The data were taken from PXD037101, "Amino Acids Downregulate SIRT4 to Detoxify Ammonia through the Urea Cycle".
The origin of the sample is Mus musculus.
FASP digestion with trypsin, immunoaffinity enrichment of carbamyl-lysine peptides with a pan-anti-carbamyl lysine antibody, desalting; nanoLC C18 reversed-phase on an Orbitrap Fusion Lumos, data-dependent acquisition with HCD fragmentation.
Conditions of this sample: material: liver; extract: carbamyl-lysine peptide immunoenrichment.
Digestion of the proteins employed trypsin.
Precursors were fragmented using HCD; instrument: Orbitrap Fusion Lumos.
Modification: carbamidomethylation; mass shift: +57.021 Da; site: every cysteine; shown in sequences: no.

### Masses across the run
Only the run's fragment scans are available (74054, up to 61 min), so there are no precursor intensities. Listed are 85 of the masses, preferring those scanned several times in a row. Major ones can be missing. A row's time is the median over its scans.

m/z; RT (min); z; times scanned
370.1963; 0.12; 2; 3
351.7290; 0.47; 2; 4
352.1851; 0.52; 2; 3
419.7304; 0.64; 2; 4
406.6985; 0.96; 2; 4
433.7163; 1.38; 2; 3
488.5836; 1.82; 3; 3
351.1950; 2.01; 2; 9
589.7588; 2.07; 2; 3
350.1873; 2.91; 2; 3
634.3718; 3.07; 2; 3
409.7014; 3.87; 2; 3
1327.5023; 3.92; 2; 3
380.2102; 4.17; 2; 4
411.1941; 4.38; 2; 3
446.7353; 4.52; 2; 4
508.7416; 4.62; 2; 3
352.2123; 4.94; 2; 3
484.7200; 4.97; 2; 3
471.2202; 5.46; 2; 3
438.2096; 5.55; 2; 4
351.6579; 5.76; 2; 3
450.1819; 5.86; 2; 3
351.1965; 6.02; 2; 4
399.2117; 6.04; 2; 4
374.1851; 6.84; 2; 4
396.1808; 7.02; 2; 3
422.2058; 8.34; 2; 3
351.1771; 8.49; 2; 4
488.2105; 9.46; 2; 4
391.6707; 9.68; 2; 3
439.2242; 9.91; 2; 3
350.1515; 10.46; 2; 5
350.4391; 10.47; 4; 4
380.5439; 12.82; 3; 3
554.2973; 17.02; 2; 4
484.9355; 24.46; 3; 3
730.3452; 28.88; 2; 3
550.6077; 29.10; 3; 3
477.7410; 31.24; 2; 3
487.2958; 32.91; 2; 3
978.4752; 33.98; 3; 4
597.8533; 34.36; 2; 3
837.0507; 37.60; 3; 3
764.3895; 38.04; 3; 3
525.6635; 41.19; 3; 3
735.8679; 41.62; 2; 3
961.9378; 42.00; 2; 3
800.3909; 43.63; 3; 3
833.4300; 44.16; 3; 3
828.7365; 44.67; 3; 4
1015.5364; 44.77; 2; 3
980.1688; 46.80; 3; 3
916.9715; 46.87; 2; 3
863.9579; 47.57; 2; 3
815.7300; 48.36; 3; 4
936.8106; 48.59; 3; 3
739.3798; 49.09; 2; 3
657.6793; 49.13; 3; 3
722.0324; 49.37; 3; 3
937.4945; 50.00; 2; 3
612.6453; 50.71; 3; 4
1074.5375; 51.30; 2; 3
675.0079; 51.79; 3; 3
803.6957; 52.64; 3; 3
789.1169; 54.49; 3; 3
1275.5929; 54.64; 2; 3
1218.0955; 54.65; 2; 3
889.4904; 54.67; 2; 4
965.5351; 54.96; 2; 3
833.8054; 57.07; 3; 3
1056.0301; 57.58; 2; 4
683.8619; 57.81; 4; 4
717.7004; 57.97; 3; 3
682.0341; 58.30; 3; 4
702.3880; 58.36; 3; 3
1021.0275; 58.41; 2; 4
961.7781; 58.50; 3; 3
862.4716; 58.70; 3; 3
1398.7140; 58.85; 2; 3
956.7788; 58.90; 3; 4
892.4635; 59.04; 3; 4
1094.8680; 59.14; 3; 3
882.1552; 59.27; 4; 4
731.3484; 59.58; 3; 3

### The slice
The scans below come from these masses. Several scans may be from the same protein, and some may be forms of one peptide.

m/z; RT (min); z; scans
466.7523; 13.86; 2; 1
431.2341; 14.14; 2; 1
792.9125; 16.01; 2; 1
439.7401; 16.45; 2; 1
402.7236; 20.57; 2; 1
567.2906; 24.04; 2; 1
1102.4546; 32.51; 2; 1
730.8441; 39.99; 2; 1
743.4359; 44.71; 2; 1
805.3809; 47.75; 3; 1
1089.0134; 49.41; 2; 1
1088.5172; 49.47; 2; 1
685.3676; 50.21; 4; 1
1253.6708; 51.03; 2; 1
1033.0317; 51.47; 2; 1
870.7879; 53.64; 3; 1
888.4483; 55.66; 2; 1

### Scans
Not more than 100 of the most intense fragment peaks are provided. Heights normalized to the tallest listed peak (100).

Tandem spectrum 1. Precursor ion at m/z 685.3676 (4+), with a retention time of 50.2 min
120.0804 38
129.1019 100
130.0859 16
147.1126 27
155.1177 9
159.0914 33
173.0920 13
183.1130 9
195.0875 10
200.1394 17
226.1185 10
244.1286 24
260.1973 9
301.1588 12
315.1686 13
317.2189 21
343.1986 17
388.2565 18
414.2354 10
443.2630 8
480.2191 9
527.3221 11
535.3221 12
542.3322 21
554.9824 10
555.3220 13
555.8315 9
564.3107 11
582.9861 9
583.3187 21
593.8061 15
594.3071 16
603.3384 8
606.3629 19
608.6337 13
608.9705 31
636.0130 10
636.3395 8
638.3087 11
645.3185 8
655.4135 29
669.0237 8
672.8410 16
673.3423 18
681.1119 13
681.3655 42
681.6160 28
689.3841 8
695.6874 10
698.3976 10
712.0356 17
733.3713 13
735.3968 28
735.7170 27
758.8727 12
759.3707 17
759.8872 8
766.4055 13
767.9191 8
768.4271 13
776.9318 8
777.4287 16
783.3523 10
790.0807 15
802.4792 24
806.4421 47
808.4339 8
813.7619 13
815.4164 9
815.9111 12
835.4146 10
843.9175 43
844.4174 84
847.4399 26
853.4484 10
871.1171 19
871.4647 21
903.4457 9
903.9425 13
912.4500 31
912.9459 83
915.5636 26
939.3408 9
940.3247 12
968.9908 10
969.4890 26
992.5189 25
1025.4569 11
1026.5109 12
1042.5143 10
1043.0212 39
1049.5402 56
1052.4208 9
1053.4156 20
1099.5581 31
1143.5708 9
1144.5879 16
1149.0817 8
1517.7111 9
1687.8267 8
Best candidate: KATAAVIFLHGLGDTGHGWAEAFAGIK, 0.99
From: Acyl-protein thioesterase 1 (Lypla1, P97823)
Assigned peaks: 120.0804: immonium F | 129.1019: y1-H2O | 130.0859: y1-NH3 | 147.1126: y1 | 159.0914: immonium W | 183.1130: b2-NH3 | 200.1394: b2 | 226.1185: int(ATA-H2O) | 244.1286: int(ATA) | 260.1973: y2 | 315.1686: int(ATAA) | 317.2189: y3 | 343.1986: int(TAAV) | 388.2565: y4 | 443.2630: b5 | 535.3221: y5 | 542.3322: b6 | 555.3220: b11++ | 582.9861: b18+++ | 593.8061: y11++ | 594.3071: y11++ isotope | 606.3629: y6 | 608.6337: y18+++ | 655.4135: b7 | 672.8410: y13++ | 673.3423: y13++ isotope | 681.1119: prec-NH3++++ | 681.3655: prec-NH3++++ isotope | 681.6160: prec-NH3++++ 2nd isotope | 689.3841: b14-NH3++ | 735.3968: y7 | 758.8727: y15++ | 759.3707: y15++ isotope | 767.9191: b16-H2O++ | 768.4271: b16-NH3++ | 776.9318: b16++ | 777.4287: b16++ isotope | 802.4792: b8 | 806.4421: y8 | 815.4164: y16++ | 815.9111: y16++ isotope | 835.4146: y17-NH3++ | 843.9175: y17++ | 844.4174: y17++ isotope | 903.4457: y18-H2O++ | 903.9425: y18-NH3++ | 912.4500: y18++ | 915.5636: b9 | 968.9908: y19++ | 992.5189: y9 | 1042.5143: y20++ | 1049.5402: y10

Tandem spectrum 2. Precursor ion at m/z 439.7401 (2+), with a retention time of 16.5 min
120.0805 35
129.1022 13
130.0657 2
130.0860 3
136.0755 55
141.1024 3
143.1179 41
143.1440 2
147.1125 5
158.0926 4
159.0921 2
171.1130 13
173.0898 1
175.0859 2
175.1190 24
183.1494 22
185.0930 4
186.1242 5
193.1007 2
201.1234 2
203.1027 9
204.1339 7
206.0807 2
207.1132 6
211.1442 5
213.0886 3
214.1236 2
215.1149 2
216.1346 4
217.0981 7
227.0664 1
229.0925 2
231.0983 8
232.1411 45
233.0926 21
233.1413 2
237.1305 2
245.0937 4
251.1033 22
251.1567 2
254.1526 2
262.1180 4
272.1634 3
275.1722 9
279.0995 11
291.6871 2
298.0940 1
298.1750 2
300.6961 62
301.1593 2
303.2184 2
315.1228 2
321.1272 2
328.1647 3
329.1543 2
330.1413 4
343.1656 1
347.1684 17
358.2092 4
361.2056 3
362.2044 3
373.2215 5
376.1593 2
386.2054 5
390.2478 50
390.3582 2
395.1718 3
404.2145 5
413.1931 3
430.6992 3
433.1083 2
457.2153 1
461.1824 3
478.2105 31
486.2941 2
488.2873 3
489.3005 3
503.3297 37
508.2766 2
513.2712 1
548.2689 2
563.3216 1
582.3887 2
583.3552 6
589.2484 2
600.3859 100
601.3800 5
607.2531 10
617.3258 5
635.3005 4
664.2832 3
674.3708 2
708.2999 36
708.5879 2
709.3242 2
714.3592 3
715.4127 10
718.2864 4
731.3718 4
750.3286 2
Best candidate: YDPISKR, 0.99
From: Aldehyde oxidase 3 (Aox3, G3X982) (or a close relative)
Assigned peaks: 136.0755: immonium Y | 158.0926: y1-NH3 | 175.1190: y1 | 183.1494: int(PI-CO) | 185.0930: int(DP-CO) | 201.1234: int(IS) | 211.1442: int(PI) | 213.0886: int(DP) | 216.1346: int(SK) | 251.1033: a2 | 279.0995: b2 | 291.6871: y5-H2O++ | 298.1750: int(PIS) | 300.6961: y5++ | 303.2184: y2 | 358.2092: y6++ | 373.2215: y3-NH3 | 390.2478: y3 | 503.3297: y4 | 583.3552: y5-NH3 | 600.3859: y5 | 715.4127: y6
Probably mixed in: FNNVEAGK (2+, m/z 439.72): 147.1125: y1 | 204.1339: y2 | 262.1180: b2 | 275.1722: y3 | 404.2145: y4 | 617.3258: y6 | 731.3718: y7

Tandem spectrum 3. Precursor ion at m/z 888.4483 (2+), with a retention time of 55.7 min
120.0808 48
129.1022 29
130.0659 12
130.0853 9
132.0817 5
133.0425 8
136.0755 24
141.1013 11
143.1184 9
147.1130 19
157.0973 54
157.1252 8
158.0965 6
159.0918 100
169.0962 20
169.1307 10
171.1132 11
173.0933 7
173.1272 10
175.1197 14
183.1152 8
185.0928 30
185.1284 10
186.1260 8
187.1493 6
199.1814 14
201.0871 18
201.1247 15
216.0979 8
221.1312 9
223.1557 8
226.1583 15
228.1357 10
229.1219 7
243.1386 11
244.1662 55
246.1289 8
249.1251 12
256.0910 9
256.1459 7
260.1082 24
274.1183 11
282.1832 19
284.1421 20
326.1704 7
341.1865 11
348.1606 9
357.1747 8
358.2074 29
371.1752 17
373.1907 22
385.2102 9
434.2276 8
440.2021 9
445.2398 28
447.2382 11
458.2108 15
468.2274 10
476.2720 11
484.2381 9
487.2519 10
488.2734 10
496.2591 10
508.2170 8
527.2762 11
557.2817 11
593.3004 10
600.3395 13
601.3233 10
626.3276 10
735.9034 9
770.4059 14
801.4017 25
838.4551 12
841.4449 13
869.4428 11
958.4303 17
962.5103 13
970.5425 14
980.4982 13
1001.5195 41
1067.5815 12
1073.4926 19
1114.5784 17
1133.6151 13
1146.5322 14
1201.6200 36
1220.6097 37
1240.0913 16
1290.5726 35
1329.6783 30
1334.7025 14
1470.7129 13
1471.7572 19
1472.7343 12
Best candidate: EAFVQSISLSATGYFR, 0.98
From: Aldehyde oxidase 3 (Aox3, G3X982)
Assigned peaks: 120.0808: immonium F | 136.0755: immonium Y | 173.0933: a2 | 175.1197: y1 | 201.0871: b2 | 348.1606: b3 | 468.2274: y3-NH3 | 557.2817: b5-H2O | 601.3233: y11++ | 801.4017: y7 | 1001.5195: y9 | 1114.5784: y10 | 1201.6200: y11 | 1329.6783: y12

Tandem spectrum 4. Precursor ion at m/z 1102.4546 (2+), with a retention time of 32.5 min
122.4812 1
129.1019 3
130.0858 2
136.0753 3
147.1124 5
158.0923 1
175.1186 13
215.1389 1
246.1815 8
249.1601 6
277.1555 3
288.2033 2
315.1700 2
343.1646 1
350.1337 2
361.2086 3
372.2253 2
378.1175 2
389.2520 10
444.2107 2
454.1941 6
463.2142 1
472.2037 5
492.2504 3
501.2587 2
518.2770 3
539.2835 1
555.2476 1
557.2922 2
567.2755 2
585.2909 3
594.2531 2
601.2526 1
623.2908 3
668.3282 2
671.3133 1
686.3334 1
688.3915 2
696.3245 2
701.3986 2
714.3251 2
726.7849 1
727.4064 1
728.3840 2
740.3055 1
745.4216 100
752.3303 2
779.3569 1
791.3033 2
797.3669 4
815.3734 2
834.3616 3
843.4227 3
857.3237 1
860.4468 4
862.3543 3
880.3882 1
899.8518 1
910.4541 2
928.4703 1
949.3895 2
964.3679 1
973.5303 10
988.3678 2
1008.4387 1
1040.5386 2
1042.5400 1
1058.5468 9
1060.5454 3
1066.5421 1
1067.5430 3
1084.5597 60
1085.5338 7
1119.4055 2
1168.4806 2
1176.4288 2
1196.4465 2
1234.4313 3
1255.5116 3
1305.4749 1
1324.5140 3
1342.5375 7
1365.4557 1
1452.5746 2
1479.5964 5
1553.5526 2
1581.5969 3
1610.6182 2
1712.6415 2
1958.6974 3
Best candidate: IYEGMMHSSCQQEMMDVK, 0.99
From: Acyl-protein thioesterase 1 (Lypla1, P97823)
Assigned peaks: 129.1019: y1-H2O | 130.0858: y1-NH3 | 136.0753: immonium Y | 147.1124: y1 | 246.1815: y2 | 249.1601: a2 | 277.1555: b2 | 350.1337: int(YEG) | 361.2086: y3 | 463.2142: b4 | 492.2504: y4 | 594.2531: b5 | 623.2908: y5 | 726.7849: b12++ | 740.3055: y12++ | 752.3303: y6 | 791.3033: b13++ | 834.3616: a7 | 862.3543: b7 | 880.3882: y7 | 899.8518: y15++ | 949.3895: b8 | 964.3679: y16++ | 1008.4387: y8 | 1168.4806: y9 | 1196.4465: b10 | 1255.5116: y10 | 1324.5140: b11 | 1342.5375: y11 | 1452.5746: b12 | 1479.5964: y12 | 1581.5969: b13 | 1610.6182: y13 | 1712.6415: b14 | 1958.6974: b16

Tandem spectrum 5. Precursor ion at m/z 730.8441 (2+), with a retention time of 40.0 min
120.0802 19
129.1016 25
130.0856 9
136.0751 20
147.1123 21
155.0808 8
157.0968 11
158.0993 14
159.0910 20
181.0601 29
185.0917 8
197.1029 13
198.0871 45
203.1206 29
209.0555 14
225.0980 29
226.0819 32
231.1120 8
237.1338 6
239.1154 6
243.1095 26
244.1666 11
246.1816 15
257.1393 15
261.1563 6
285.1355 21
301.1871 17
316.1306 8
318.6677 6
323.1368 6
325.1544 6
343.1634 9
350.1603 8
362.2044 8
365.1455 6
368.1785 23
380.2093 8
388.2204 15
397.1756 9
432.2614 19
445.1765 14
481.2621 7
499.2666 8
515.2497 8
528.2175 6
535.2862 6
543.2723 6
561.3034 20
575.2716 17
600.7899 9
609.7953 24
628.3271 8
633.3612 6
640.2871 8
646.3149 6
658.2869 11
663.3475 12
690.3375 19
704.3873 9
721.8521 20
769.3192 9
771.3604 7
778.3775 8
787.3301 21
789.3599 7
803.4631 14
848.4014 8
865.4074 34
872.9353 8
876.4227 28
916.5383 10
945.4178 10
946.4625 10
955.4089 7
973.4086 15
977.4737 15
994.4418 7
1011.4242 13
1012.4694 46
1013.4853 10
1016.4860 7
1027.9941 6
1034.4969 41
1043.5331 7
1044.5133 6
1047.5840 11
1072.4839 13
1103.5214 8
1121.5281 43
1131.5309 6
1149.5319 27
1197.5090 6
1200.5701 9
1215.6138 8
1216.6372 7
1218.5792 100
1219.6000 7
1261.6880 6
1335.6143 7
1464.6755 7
Best candidate: QNPSGTWEEWVK, 0.99
From: Aldehyde oxidase 3 (Aox3, G3X982)
Assigned peaks: 129.1016: y1-H2O | 130.0856: y1-NH3 | 147.1123: y1 | 159.0910: immonium W | 225.0980: b2-H2O | 226.0819: b2-NH3 | 243.1095: b2 | 246.1816: y2 | 323.1368: b3-NH3 | 343.1634: int(PSGT) | 432.2614: y3 | 561.3034: y4 | 600.7899: y10-H2O++ | 609.7953: y10++ | 658.2869: int(PSGTWE) | 876.4227: y6 | 977.4737: y7 | 1011.4242: b9-H2O | 1016.4860: y8-H2O | 1034.4969: y8 | 1103.5214: y9-H2O | 1121.5281: y9 | 1200.5701: y10-H2O | 1218.5792: y10
Probably mixed in: QADVMIVAGTLTNK (2+, m/z 730.89): 261.1563: y2 | 362.2044: y3 | 633.3612: y6 | 803.4631: y8 | 1047.5840: y10 | 1261.6880: y12

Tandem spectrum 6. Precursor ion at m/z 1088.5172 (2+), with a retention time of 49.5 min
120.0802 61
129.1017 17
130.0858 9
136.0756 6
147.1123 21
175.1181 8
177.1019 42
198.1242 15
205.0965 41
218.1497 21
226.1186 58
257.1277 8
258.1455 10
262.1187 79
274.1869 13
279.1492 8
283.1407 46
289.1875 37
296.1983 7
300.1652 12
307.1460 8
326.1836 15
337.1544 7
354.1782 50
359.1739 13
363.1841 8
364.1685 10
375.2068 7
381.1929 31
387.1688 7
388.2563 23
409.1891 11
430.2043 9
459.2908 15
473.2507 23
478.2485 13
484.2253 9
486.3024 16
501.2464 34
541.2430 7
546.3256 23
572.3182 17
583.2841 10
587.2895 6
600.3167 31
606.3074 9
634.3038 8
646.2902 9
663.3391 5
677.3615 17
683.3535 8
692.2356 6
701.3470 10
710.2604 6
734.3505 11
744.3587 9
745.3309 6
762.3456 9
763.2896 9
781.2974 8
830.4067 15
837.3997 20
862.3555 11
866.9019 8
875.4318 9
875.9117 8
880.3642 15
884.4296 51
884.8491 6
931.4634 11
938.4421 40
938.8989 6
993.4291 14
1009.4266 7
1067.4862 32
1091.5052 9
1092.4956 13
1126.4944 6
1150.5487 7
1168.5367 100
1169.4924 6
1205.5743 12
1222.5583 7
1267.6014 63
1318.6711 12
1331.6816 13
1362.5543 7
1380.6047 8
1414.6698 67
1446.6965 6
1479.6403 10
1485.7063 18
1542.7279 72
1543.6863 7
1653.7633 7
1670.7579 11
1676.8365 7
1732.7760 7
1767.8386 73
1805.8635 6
Best candidate: GFGFPQGAFVTETCMSAVAAK, 0.99
From: Aldehyde oxidase 3 (Aox3, G3X982)
Assigned peaks: 120.0802: immonium F | 129.1017: y1-H2O | 130.0858: y1-NH3 | 147.1123: y1 | 177.1019: a2 | 198.1242: int(PQ-CO) | 205.0965: b2 | 218.1497: y2 | 226.1186: int(PQ) | 258.1455: int(SAV) | 262.1187: b3 | 283.1407: int(PQG) | 289.1875: y3 | 354.1782: int(PQGA) | 381.1929: a4 | 388.2563: y4 | 409.1891: b4 | 459.2908: y5 | 501.2464: int(PQGAF) | 546.3256: y6 | 600.3167: int(PQGAFV) | 606.3074: a6 | 634.3038: b6 | 677.3615: y7 | 734.3505: y14-H2O++ | 744.3587: b8-H2O | 745.3309: b8-NH3 | 762.3456: b8 | 837.3997: y8 | 875.4318: y17-H2O++ | 875.9117: y17-NH3++ | 884.4296: y17++ | 938.4421: y9 | 1067.4862: y10 | 1168.5367: y11 | 1267.6014: y12 | 1414.6698: y13 | 1485.7063: y14 | 1542.7279: y15 | 1653.7633: y16-NH3 | 1767.8386: y17

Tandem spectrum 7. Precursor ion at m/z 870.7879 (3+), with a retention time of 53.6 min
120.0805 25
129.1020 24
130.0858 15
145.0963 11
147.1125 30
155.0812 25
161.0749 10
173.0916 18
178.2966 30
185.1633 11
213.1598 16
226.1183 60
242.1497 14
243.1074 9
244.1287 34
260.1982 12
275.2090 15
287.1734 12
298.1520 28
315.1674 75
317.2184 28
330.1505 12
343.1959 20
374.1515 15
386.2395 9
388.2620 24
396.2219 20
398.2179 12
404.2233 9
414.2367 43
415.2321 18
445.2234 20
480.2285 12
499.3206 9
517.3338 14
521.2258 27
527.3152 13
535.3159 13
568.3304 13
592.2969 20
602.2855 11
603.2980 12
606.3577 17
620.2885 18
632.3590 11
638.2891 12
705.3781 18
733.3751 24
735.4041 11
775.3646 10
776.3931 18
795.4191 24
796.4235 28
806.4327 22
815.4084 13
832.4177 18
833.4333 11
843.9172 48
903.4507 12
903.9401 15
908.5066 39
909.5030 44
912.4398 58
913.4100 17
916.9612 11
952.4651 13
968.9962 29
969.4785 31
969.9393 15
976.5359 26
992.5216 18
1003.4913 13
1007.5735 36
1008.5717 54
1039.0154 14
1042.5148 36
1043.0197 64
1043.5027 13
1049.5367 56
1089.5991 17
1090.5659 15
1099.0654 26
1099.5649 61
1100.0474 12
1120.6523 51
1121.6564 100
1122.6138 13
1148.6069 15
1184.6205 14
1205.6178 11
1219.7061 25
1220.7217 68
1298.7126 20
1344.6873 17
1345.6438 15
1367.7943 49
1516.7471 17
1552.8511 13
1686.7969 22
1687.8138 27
Against scan 1, this peptide measures about 128.10 Da lighter. Recurring here: that scan's y8, y9, y10, y16++, y17++, y18++, y19++ and y20++. Shifted by that mass: scan 1's b5 to 315.1674 (b4 here), b6 to 414.2367 (b5 here), b7 to 527.3152 (b6 here).
Best candidate: ATAAVIFLHGLGDTGHGWAEAFAGIK, 0.99
From: Acyl-protein thioesterase 1 (Lypla1, P97823)
Assigned peaks: 120.0805: immonium F | 129.1020: y1-H2O | 130.0858: y1-NH3 | 145.0963: a2 | 147.1125: y1 | 155.0812: b2-H2O | 173.0916: b2 | 226.1183: b3-H2O | 242.1497: int(AAV) | 244.1287: b3 | 260.1982: y2 | 287.1734: a4 | 315.1674: b4 | 317.2184: y3 | 343.1959: int(TAAV) | 386.2395: a5 | 388.2620: y4 | 396.2219: b5-H2O | 398.2179: int(FLH) | 414.2367: b5 | 499.3206: a6 | 527.3152: b6 | 535.3159: y5 | 606.3577: y6 | 735.4041: y7 | 806.4327: y8 | 815.4084: y16++ | 843.9172: y17++ | 903.4507: y18-H2O++ | 903.9401: y18-NH3++ | 912.4398: y18++ | 968.9962: y19++ | 992.5216: y9 | 1042.5148: y20++ | 1043.0197: y20++ isotope | 1049.5367: y10 | 1090.5659: y21-NH3++ | 1099.0654: y21++ | 1099.5649: y21++ isotope | 1148.6069: y22++ | 1344.6873: y13 | 1516.7471: y15 | 1686.7969: y17 | 1687.8138: y17 isotope

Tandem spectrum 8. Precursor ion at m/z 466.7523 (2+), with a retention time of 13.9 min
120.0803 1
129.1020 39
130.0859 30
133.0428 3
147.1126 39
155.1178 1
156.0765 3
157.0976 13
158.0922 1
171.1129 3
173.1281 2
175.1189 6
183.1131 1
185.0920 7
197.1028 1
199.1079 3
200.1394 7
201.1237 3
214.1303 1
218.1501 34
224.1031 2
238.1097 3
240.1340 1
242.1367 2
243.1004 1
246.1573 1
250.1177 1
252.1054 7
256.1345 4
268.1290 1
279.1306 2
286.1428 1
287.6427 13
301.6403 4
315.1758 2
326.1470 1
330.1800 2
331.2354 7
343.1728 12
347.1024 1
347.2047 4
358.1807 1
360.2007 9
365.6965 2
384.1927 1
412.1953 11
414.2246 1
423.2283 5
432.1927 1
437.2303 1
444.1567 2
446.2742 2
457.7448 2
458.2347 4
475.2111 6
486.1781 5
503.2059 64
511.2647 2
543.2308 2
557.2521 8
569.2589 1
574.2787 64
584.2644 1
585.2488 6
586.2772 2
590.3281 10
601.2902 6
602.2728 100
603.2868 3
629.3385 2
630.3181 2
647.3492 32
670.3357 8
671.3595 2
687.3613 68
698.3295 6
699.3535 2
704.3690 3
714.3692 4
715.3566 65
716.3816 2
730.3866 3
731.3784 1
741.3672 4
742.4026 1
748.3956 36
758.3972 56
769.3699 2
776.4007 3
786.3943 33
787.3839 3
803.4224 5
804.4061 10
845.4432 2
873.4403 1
Best candidate: RGECVLAK, 0.99
From: Gephyrin (Gphn, Q8BUV3)
Assigned peaks: 129.1020: y1-H2O | 130.0859: y1-NH3 | 133.0428: immonium C(cam) | 147.1126: y1 | 197.1028: b2-NH3 | 200.1394: y2-H2O | 201.1237: y2-NH3 | 214.1303: b2 | 218.1501: y2 | 243.1004: b4-H2O++ | 252.1054: b4++ | 301.6403: b5++ | 315.1758: a3 | 326.1470: b3-NH3 | 331.2354: y3 | 343.1728: b3 | 347.1024: int(GEC) | 358.1807: b6++ | 457.7448: prec-H2O++ | 475.2111: a4 | 486.1781: b4-NH3 | 503.2059: b4 | 574.2787: a5 | 584.2644: b5-H2O | 585.2488: b5-NH3 | 590.3281: y5 | 602.2728: b5 | 687.3613: a6 | 698.3295: b6-NH3 | 715.3566: b6 | 758.3972: a7 | 769.3699: b7-NH3 | 776.4007: y7 | 786.3943: b7

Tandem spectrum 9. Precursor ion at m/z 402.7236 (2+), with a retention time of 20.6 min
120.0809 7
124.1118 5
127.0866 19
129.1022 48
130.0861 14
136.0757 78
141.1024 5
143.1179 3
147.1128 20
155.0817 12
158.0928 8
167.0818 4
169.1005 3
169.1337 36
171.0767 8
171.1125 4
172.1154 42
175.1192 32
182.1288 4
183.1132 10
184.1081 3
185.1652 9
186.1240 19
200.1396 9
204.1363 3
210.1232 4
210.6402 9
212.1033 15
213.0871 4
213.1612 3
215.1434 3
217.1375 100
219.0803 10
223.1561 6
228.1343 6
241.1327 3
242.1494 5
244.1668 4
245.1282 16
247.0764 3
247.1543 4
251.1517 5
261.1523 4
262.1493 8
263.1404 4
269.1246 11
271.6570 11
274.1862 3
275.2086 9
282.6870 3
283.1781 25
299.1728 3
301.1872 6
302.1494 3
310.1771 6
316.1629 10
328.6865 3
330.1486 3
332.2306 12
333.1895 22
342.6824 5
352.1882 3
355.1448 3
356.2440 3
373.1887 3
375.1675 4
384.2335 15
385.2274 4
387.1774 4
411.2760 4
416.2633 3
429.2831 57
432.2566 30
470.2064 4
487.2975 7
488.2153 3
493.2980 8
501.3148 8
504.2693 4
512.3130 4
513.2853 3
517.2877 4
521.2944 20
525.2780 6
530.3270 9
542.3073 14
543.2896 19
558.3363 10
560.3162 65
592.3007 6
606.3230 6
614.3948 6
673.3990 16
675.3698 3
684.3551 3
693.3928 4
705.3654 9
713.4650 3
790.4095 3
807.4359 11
Best candidate: MIQVASR, 0.90; or MLQVASR, 0.10
From: Aldehyde oxidase 3 (Aox3, G3X982) (or a close relative)
Assigned peaks under the best match: 158.0928: y1-NH3 | 175.1192: y1 | 217.1375: a2 | 245.1282: b2 | 262.1493: y2 | 271.6570: y5-H2O++ | 299.1728: int(QVA) | 316.1629: y3-NH3 | 328.6865: y6-NH3++ | 333.1895: y3 | 373.1887: b3 | 432.2566: y4 | 525.2780: b5-H2O | 542.3073: y5-H2O | 543.2896: b5 | 560.3162: y5 | 673.3990: y6
Probably mixed in: IMGPNYTPGKK (3+, m/z 402.55): 147.1128: y1 | 275.2086: y2 | 332.2306: y3 | 429.2831: y4 | 530.3270: y5 | 693.3928: y6 | 807.4359: y7

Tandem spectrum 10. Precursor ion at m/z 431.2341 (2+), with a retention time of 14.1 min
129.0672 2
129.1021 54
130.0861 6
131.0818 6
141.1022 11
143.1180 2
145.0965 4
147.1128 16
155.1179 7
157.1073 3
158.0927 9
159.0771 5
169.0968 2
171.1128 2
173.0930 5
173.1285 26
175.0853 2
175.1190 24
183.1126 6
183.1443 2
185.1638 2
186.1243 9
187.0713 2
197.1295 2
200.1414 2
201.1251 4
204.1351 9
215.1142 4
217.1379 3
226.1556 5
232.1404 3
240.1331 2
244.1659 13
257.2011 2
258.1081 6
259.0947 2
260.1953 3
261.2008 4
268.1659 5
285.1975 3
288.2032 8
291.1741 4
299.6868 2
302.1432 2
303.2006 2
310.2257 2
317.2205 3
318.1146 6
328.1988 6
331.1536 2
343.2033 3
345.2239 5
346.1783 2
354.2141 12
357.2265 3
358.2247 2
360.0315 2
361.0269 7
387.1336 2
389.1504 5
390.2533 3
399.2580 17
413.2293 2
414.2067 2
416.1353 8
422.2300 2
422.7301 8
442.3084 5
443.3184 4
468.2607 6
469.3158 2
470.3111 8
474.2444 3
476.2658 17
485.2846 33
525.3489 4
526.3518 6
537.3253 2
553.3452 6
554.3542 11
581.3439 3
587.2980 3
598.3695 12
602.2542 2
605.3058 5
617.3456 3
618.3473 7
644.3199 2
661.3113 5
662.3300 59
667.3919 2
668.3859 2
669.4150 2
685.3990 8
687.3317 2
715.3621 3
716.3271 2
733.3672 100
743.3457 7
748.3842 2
Best candidate: KAGEMLGR, 0.99
From: N-acetyl-D-glucosamine kinase (Nagk, Q9QZ08)
Assigned peaks: 157.1073: y1-H2O | 158.0927: y1-NH3 | 175.1190: y1 | 183.1126: b2-NH3 | 200.1414: b2 | 215.1142: y2-NH3 | 232.1404: y2 | 240.1331: b3-NH3 | 258.1081: int(AGE) | 318.1146: int(GEM) | 328.1988: y3-NH3 | 345.2239: y3 | 389.1504: int(AGEM) | 422.2300: prec-H2O++ | 476.2658: y4 | 587.2980: y5-H2O | 605.3058: y5 | 644.3199: y6-H2O | 662.3300: y6 | 715.3621: y7-H2O | 733.3672: y7

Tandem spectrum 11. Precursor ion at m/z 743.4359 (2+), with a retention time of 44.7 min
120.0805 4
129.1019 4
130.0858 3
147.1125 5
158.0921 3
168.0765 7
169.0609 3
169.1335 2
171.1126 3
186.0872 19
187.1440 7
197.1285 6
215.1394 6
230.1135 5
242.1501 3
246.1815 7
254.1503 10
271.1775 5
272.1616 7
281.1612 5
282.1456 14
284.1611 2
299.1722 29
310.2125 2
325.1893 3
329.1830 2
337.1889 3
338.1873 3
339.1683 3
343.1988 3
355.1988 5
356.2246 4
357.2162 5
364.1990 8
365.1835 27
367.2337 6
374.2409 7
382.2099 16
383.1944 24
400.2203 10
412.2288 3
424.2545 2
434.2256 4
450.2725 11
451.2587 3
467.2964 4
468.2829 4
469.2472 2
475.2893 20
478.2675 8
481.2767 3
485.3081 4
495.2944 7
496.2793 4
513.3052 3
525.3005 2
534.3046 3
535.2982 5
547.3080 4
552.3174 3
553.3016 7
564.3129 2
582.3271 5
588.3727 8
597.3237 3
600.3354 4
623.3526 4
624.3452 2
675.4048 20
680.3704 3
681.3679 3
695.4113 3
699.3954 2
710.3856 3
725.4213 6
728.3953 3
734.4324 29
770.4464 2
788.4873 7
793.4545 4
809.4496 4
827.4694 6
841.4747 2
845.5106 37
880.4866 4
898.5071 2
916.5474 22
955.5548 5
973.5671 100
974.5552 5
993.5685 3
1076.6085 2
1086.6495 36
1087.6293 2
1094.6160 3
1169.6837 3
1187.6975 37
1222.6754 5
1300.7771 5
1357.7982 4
Best candidate: QGLTLGAGLSLTQVK, 0.99
From: Aldehyde oxidase 3 (Aox3, G3X982)
Assigned peaks: 129.1019: y1-H2O | 130.0858: y1-NH3 | 147.1125: y1 | 158.0921: a2 | 168.0765: b2-H2O | 169.0609: b2-NH3 | 171.1126: int(GL) | 186.0872: b2 | 187.1440: int(LT-CO) | 197.1285: int(LT-H2O) | 215.1394: int(LT) | 230.1135: int(TQ) | 242.1501: int(LGA) | 246.1815: y2 | 254.1503: int(GLT-H2O) | 271.1775: a3 | 272.1616: int(GLT) | 281.1612: b3-H2O | 282.1456: b3-NH3 | 299.1722: b3 | 325.1893: int(LTQ-H2O) | 329.1830: int(TQV) | 343.1988: int(LTQ) | 357.2162: y3-NH3 | 374.2409: y3 | 382.2099: b4-H2O | 383.1944: b4-NH3 | 400.2203: b4 | 475.2893: y4 | 485.3081: a5 | 495.2944: b5-H2O | 496.2793: b5-NH3 | 513.3052: b5 | 552.3174: b6-H2O | 553.3016: b6-NH3 | 588.3727: y5 | 623.3526: b7-H2O | 675.4048: y6 | 680.3704: b8-H2O | 734.4324: prec-H2O++ | 788.4873: y7 | 793.4545: b9-H2O | 845.5106: y8 | 880.4866: b10-H2O | 898.5071: b10 | 916.5474: y9 | 955.5548: y10-H2O | 973.5671: y10 | 993.5685: b11-H2O | 1086.6495: y11 | 1094.6160: b12-H2O | 1169.6837: y12-H2O | 1187.6975: y12 | 1222.6754: b13-H2O | 1300.7771: y13 | 1357.7982: y14

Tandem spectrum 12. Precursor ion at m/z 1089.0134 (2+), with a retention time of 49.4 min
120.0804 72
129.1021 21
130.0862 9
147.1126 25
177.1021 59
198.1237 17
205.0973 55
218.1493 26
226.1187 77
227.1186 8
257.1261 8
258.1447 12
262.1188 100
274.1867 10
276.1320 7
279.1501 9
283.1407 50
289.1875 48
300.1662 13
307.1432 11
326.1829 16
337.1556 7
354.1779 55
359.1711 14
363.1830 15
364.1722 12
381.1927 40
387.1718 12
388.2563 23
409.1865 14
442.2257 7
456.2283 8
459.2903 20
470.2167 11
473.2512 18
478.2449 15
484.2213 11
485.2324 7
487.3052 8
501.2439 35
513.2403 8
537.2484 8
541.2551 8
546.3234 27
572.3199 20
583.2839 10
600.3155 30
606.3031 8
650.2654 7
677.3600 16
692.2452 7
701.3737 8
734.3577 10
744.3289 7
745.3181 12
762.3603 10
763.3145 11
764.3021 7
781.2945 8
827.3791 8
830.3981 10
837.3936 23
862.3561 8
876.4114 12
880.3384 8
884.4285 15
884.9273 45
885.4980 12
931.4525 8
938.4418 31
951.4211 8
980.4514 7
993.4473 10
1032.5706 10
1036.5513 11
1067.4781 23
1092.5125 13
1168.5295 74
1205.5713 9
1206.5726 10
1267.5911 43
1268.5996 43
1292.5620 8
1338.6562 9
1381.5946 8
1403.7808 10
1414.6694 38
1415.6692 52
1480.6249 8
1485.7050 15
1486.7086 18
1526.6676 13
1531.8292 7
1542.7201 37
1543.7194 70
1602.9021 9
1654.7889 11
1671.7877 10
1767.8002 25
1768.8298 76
Best candidate: GFGFPQGAFVTETCMSAVAAK at M+1, 0.95; or GFGFPQ(+0.98)GAFVTETCMSAVAAK, 0.05
From: Aldehyde oxidase 3 (Aox3, G3X982)
Assigned peaks under the best match: 120.0804: immonium F | 129.1021: y1-H2O | 130.0862: y1-NH3 | 147.1126: y1 | 177.1021: a2 | 198.1237: int(PQ-CO) | 205.0973: b2 | 218.1493: y2 | 226.1187: int(PQ) | 257.1261: int(QGA) | 258.1447: int(SAV) | 262.1188: b3 | 276.1320: int(GAF) | 283.1407: int(PQG) | 289.1875: y3 | 354.1779: int(PQGA) | 381.1927: a4 | 388.2563: y4 | 409.1865: b4 | 459.2903: y5 | 501.2439: int(PQGAF) | 546.3234: y6 | 600.3155: int(PQGAFV) | 677.3600: y7 | 734.3577: y14-H2O++ | 745.3181: b8-NH3 | 762.3603: b8 | 827.3791: y16-NH3++ | 837.3936: y8 | 884.4285: y17++ | 884.9273: y17++ isotope | 938.4418: y9 | 1067.4781: y10 | 1092.5125: b11-NH3 | 1168.5295: y11 | 1267.5911: y12 | 1268.5996: y12 isotope | 1414.6694: y13 | 1415.6692: y13 isotope | 1485.7050: y14 | 1486.7086: y14 isotope | 1542.7201: y15 | 1543.7194: y15 isotope

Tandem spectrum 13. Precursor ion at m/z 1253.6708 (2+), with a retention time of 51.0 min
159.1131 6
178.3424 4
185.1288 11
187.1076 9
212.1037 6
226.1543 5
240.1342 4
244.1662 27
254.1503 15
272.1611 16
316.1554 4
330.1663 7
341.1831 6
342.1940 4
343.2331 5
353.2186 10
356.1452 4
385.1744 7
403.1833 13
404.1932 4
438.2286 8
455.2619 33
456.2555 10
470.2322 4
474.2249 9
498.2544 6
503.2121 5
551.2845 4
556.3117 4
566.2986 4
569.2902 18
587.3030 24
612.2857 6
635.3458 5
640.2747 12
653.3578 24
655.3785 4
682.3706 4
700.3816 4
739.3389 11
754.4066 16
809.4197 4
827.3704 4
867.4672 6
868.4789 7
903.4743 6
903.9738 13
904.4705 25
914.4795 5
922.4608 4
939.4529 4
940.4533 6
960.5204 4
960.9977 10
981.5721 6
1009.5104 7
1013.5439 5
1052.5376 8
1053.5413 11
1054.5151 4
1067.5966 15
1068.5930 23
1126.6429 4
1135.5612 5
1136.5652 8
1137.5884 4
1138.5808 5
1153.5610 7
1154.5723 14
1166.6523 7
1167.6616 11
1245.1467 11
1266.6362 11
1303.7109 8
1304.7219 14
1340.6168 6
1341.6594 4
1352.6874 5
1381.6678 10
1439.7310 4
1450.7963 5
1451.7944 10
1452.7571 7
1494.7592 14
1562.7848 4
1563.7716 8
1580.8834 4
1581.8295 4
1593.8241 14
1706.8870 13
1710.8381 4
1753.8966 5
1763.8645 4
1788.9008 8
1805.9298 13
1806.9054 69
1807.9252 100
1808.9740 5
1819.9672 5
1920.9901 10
Best candidate: IASVTDIPEEFHVSLLTPTPNPK at M+1, 0.99
From: Aldehyde oxidase 3 (Aox3, G3X982)
Assigned peaks: 185.1288: b2 | 226.1543: y2-H2O | 244.1662: y2 | 254.1503: b3-H2O | 272.1611: b3 | 330.1663: int(TDI) | 341.1831: y3-NH3 | 353.2186: b4-H2O | 356.1452: int(PEE) | 403.1833: int(SVTD) | 438.2286: y4-NH3 | 455.2619: y4 | 503.2121: int(PEEF) | 556.3117: y5 | 569.2902: b6-H2O | 587.3030: b6 | 635.3458: y6-H2O | 640.2747: int(PEEFH) | 653.3578: y6 | 682.3706: b7-H2O | 700.3816: b7 | 739.3389: int(PEEFHV) | 754.4066: y7 | 867.4672: b16-H2O++ | 903.4743: y16++ | 903.9738: y16++ isotope | 904.4705: y16++ 2nd isotope | 1067.5966: y10 | 1068.5930: y10 isotope | 1303.7109: y12 | 1304.7219: y12 isotope | 1450.7963: y13 | 1451.7944: y13 isotope | 1788.9008: y16-NH3 | 1805.9298: y16

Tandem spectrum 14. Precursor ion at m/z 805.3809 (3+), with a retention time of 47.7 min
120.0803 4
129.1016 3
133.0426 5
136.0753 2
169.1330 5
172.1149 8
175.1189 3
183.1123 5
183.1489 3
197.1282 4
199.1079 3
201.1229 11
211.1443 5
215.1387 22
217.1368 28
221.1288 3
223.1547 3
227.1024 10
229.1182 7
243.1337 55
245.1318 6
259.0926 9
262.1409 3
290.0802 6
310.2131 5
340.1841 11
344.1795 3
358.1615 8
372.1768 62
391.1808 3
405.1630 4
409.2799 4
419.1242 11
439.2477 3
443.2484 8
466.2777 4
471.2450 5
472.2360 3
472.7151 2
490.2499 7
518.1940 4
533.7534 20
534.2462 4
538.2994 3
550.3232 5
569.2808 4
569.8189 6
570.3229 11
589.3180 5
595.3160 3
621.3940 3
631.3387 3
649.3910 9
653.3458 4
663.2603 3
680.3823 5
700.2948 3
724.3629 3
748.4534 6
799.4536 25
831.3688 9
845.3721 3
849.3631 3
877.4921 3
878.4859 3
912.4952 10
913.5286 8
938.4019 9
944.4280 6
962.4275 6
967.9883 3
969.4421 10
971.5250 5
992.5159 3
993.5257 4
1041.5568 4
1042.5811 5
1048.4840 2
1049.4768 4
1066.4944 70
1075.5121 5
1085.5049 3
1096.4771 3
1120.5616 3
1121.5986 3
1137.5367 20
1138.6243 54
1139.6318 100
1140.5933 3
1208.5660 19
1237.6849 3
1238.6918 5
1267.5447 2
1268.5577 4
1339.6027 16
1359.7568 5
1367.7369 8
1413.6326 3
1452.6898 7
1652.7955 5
Best candidate: MICEEVSLLMAAPGGMEEYRK, 0.99
From: Aldehyde oxidase 3 (Aox3, G3X982)
Assigned peaks: 129.1016: y1-H2O | 133.0426: immonium C(cam) | 136.0753: immonium Y | 217.1368: a2 | 245.1318: b2 | 358.1615: int(EEV) | 405.1630: b3 | 419.1242: int(CEE) | 466.2777: y3 | 518.1940: int(CEEV) | 533.7534: y9++ | 569.2808: y10++ | 595.3160: y4 | 663.2603: b5 | 724.3629: y5 | 849.3631: b7 | 944.4280: b8-H2O | 962.4275: b8 | 969.4421: y8 | 1048.4840: y9-H2O | 1049.4768: y9-NH3 | 1066.4944: y9 | 1075.5121: b9 | 1085.5049: y19++ | 1137.5367: y10 | 1208.5660: y11 | 1339.6027: y12 | 1452.6898: y13 | 1652.7955: y15
Probably mixed in: IEEVPELPLVVEDK (2+, m/z 804.94): 243.1337: b2 | 262.1409: y2 | 372.1768: b3 | 391.1808: y3 | 471.2450: b4 | 490.2499: y4 | 589.3180: y5 | 799.4536: y7

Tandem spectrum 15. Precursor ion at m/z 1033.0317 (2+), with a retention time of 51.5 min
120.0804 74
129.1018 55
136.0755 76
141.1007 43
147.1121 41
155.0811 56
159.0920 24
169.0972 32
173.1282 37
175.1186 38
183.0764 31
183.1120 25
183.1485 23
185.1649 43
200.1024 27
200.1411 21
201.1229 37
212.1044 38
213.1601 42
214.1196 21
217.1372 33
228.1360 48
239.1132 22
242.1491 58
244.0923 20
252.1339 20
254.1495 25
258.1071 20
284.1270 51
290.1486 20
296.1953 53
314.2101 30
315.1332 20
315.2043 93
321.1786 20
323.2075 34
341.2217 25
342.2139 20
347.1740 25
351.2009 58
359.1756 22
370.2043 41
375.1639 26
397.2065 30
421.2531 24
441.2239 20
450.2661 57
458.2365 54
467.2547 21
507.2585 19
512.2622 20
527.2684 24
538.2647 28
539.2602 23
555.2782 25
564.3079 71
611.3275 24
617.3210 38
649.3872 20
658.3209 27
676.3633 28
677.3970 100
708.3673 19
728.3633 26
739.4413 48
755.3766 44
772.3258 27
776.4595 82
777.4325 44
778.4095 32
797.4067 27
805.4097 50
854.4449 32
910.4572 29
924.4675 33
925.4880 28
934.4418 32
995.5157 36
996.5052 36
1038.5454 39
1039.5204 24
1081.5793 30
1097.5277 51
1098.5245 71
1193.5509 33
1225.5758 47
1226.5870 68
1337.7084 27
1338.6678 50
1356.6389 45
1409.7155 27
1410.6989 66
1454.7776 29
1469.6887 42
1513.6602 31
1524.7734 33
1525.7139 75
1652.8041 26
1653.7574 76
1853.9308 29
Best candidate: IVTVQDALQYESFIGPER, 0.99
From: Aldehyde oxidase 3 (Aox3, G3X982)
Assigned peaks: 120.0804: immonium F | 136.0755: immonium Y | 175.1186: y1 | 185.1649: a2 | 213.1601: b2 | 296.1953: b3-H2O | 314.2101: b3 | 458.2365: y4 | 805.4097: y7 | 1097.5277: y9 | 1225.5758: y10 | 1226.5870: y10 isotope | 1338.6678: y11 | 1409.7155: y12 | 1652.8041: y14

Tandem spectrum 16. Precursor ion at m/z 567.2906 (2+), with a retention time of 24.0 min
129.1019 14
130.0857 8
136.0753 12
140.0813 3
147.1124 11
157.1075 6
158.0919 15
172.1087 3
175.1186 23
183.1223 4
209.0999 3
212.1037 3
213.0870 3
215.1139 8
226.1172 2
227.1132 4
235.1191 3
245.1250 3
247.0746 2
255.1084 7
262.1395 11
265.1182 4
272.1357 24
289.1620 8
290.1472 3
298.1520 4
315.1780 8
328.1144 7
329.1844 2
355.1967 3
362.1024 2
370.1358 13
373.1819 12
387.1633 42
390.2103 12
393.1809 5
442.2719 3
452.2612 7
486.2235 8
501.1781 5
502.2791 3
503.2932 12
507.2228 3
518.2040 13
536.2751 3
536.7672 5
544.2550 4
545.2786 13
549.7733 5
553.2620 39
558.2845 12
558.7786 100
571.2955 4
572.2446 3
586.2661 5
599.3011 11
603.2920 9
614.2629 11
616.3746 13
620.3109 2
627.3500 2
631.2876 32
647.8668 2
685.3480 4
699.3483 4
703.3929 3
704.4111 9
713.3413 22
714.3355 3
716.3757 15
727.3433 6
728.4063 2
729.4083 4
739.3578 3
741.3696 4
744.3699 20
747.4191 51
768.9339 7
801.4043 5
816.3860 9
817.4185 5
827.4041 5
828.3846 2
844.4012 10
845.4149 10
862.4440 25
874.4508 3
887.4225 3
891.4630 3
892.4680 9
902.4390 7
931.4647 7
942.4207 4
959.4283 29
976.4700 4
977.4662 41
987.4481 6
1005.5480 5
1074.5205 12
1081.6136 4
Best candidate: RDDMLITGGR, 0.99
From: Aldehyde oxidase 3 (Aox3, G3X982)
Assigned peaks: 157.1075: y1-H2O | 158.0919: y1-NH3 | 175.1186: y1 | 215.1139: y2-NH3 | 247.0746: int(DM) | 255.1084: b2-NH3 | 272.1357: b2 | 289.1620: y3 | 329.1844: int(ITGG) | 362.1024: int(DDM) | 370.1358: b3-NH3 | 373.1819: y4-NH3 | 387.1633: b3 | 390.2103: y4 | 501.1781: b4-NH3 | 503.2932: y5 | 518.2040: b4 | 558.2845: prec-H2O++ | 558.7786: prec-NH3++ | 603.2920: a5 | 614.2629: b5-NH3 | 616.3746: y6 | 631.2876: b5 | 716.3757: a6 | 727.3433: b6-NH3 | 729.4083: y7-H2O | 744.3699: b6 | 747.4191: y7 | 817.4185: a7 | 827.4041: b7-H2O | 828.3846: b7-NH3 | 845.4149: b7 | 862.4440: y8 | 902.4390: b8 | 977.4662: y9

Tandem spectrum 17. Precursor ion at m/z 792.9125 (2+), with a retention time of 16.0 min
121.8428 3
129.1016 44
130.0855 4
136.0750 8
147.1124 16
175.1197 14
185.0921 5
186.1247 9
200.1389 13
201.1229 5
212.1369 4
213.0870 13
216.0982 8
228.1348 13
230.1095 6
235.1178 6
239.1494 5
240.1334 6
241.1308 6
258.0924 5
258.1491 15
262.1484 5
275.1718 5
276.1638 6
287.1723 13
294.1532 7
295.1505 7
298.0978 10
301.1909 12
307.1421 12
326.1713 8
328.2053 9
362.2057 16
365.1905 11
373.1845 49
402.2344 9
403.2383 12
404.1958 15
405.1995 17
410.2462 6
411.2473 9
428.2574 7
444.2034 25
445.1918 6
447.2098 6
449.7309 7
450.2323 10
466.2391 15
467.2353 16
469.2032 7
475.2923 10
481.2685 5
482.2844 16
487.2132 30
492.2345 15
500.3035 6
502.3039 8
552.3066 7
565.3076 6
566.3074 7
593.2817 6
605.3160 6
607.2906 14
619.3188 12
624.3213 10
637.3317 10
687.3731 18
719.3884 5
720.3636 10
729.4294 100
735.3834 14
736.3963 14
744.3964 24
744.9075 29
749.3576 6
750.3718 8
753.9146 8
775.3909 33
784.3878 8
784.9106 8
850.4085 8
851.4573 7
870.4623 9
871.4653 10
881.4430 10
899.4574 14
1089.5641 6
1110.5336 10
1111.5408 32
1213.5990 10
Best candidate: TRDPHKYPDISQK, 0.99
From: Aldehyde oxidase 3 (Aox3, G3X982)
Assigned peaks: 129.1016: y1-H2O | 130.0855: y1-NH3 | 136.0750: immonium Y | 147.1124: y1 | 241.1308: b2-NH3 | 258.1491: y2-NH3 | 275.1718: y2 | 362.2057: y3 | 373.1845: b3 | 449.7309: b7++ | 475.2923: y4 | 607.2906: b5 | 687.3731: y6 | 735.3834: b6 | 784.3878: prec-NH3++ | 881.4430: b7-NH3 | 1110.5336: b9

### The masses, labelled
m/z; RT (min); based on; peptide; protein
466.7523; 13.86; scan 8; RGECVLAK; Gphn
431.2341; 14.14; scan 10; KAGEMLGR; Nagk
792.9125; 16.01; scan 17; TRDPHKYPDISQK; Aox3
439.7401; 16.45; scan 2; YDPISKR; Aox3 (or a close relative)
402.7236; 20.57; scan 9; MIQVASR; Aox3 (or a close relative)
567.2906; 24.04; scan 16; RDDMLITGGR; Aox3
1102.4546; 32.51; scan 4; IYEGMMHSSCQQEMMDVK; Lypla1
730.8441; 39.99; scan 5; QNPSGTWEEWVK; Aox3
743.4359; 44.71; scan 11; QGLTLGAGLSLTQVK; Aox3
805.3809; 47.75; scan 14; MICEEVSLLMAAPGGMEEYRK; Aox3
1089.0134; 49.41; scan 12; GFGFPQGAFVTETCMSAVAAK at M+1; Aox3
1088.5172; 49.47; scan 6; GFGFPQGAFVTETCMSAVAAK; Aox3
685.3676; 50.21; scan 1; KATAAVIFLHGLGDTGHGWAEAFAGIK; Lypla1
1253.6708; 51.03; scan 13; IASVTDIPEEFHVSLLTPTPNPK at M+1; Aox3
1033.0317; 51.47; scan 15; IVTVQDALQYESFIGPER; Aox3
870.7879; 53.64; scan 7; ATAAVIFLHGLGDTGHGWAEAFAGIK; Lypla1
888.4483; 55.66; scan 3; EAFVQSISLSATGYFR; Aox3

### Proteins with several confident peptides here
- Scans 1, 4 and 7: 3 peptides of Acyl-protein thioesterase 1 (Lypla1, P97823). These scans cover residues 19-45 and 202-219 of its 230 residues.
- Scans 2, 3, 5, 6, 9, 11, 12, 13, 14, 15, 16 and 17: 11 peptides of Aldehyde oxidase 3 (Aox3, G3X982). These scans cover residues 62-68, 302-316, 496-516, 536-548, 700-717, 835-844, 918-938, 1051-1057, 1112-1139 and 1234-1256 of its 1335 residues. 2 of the peptides could also come from a close relative.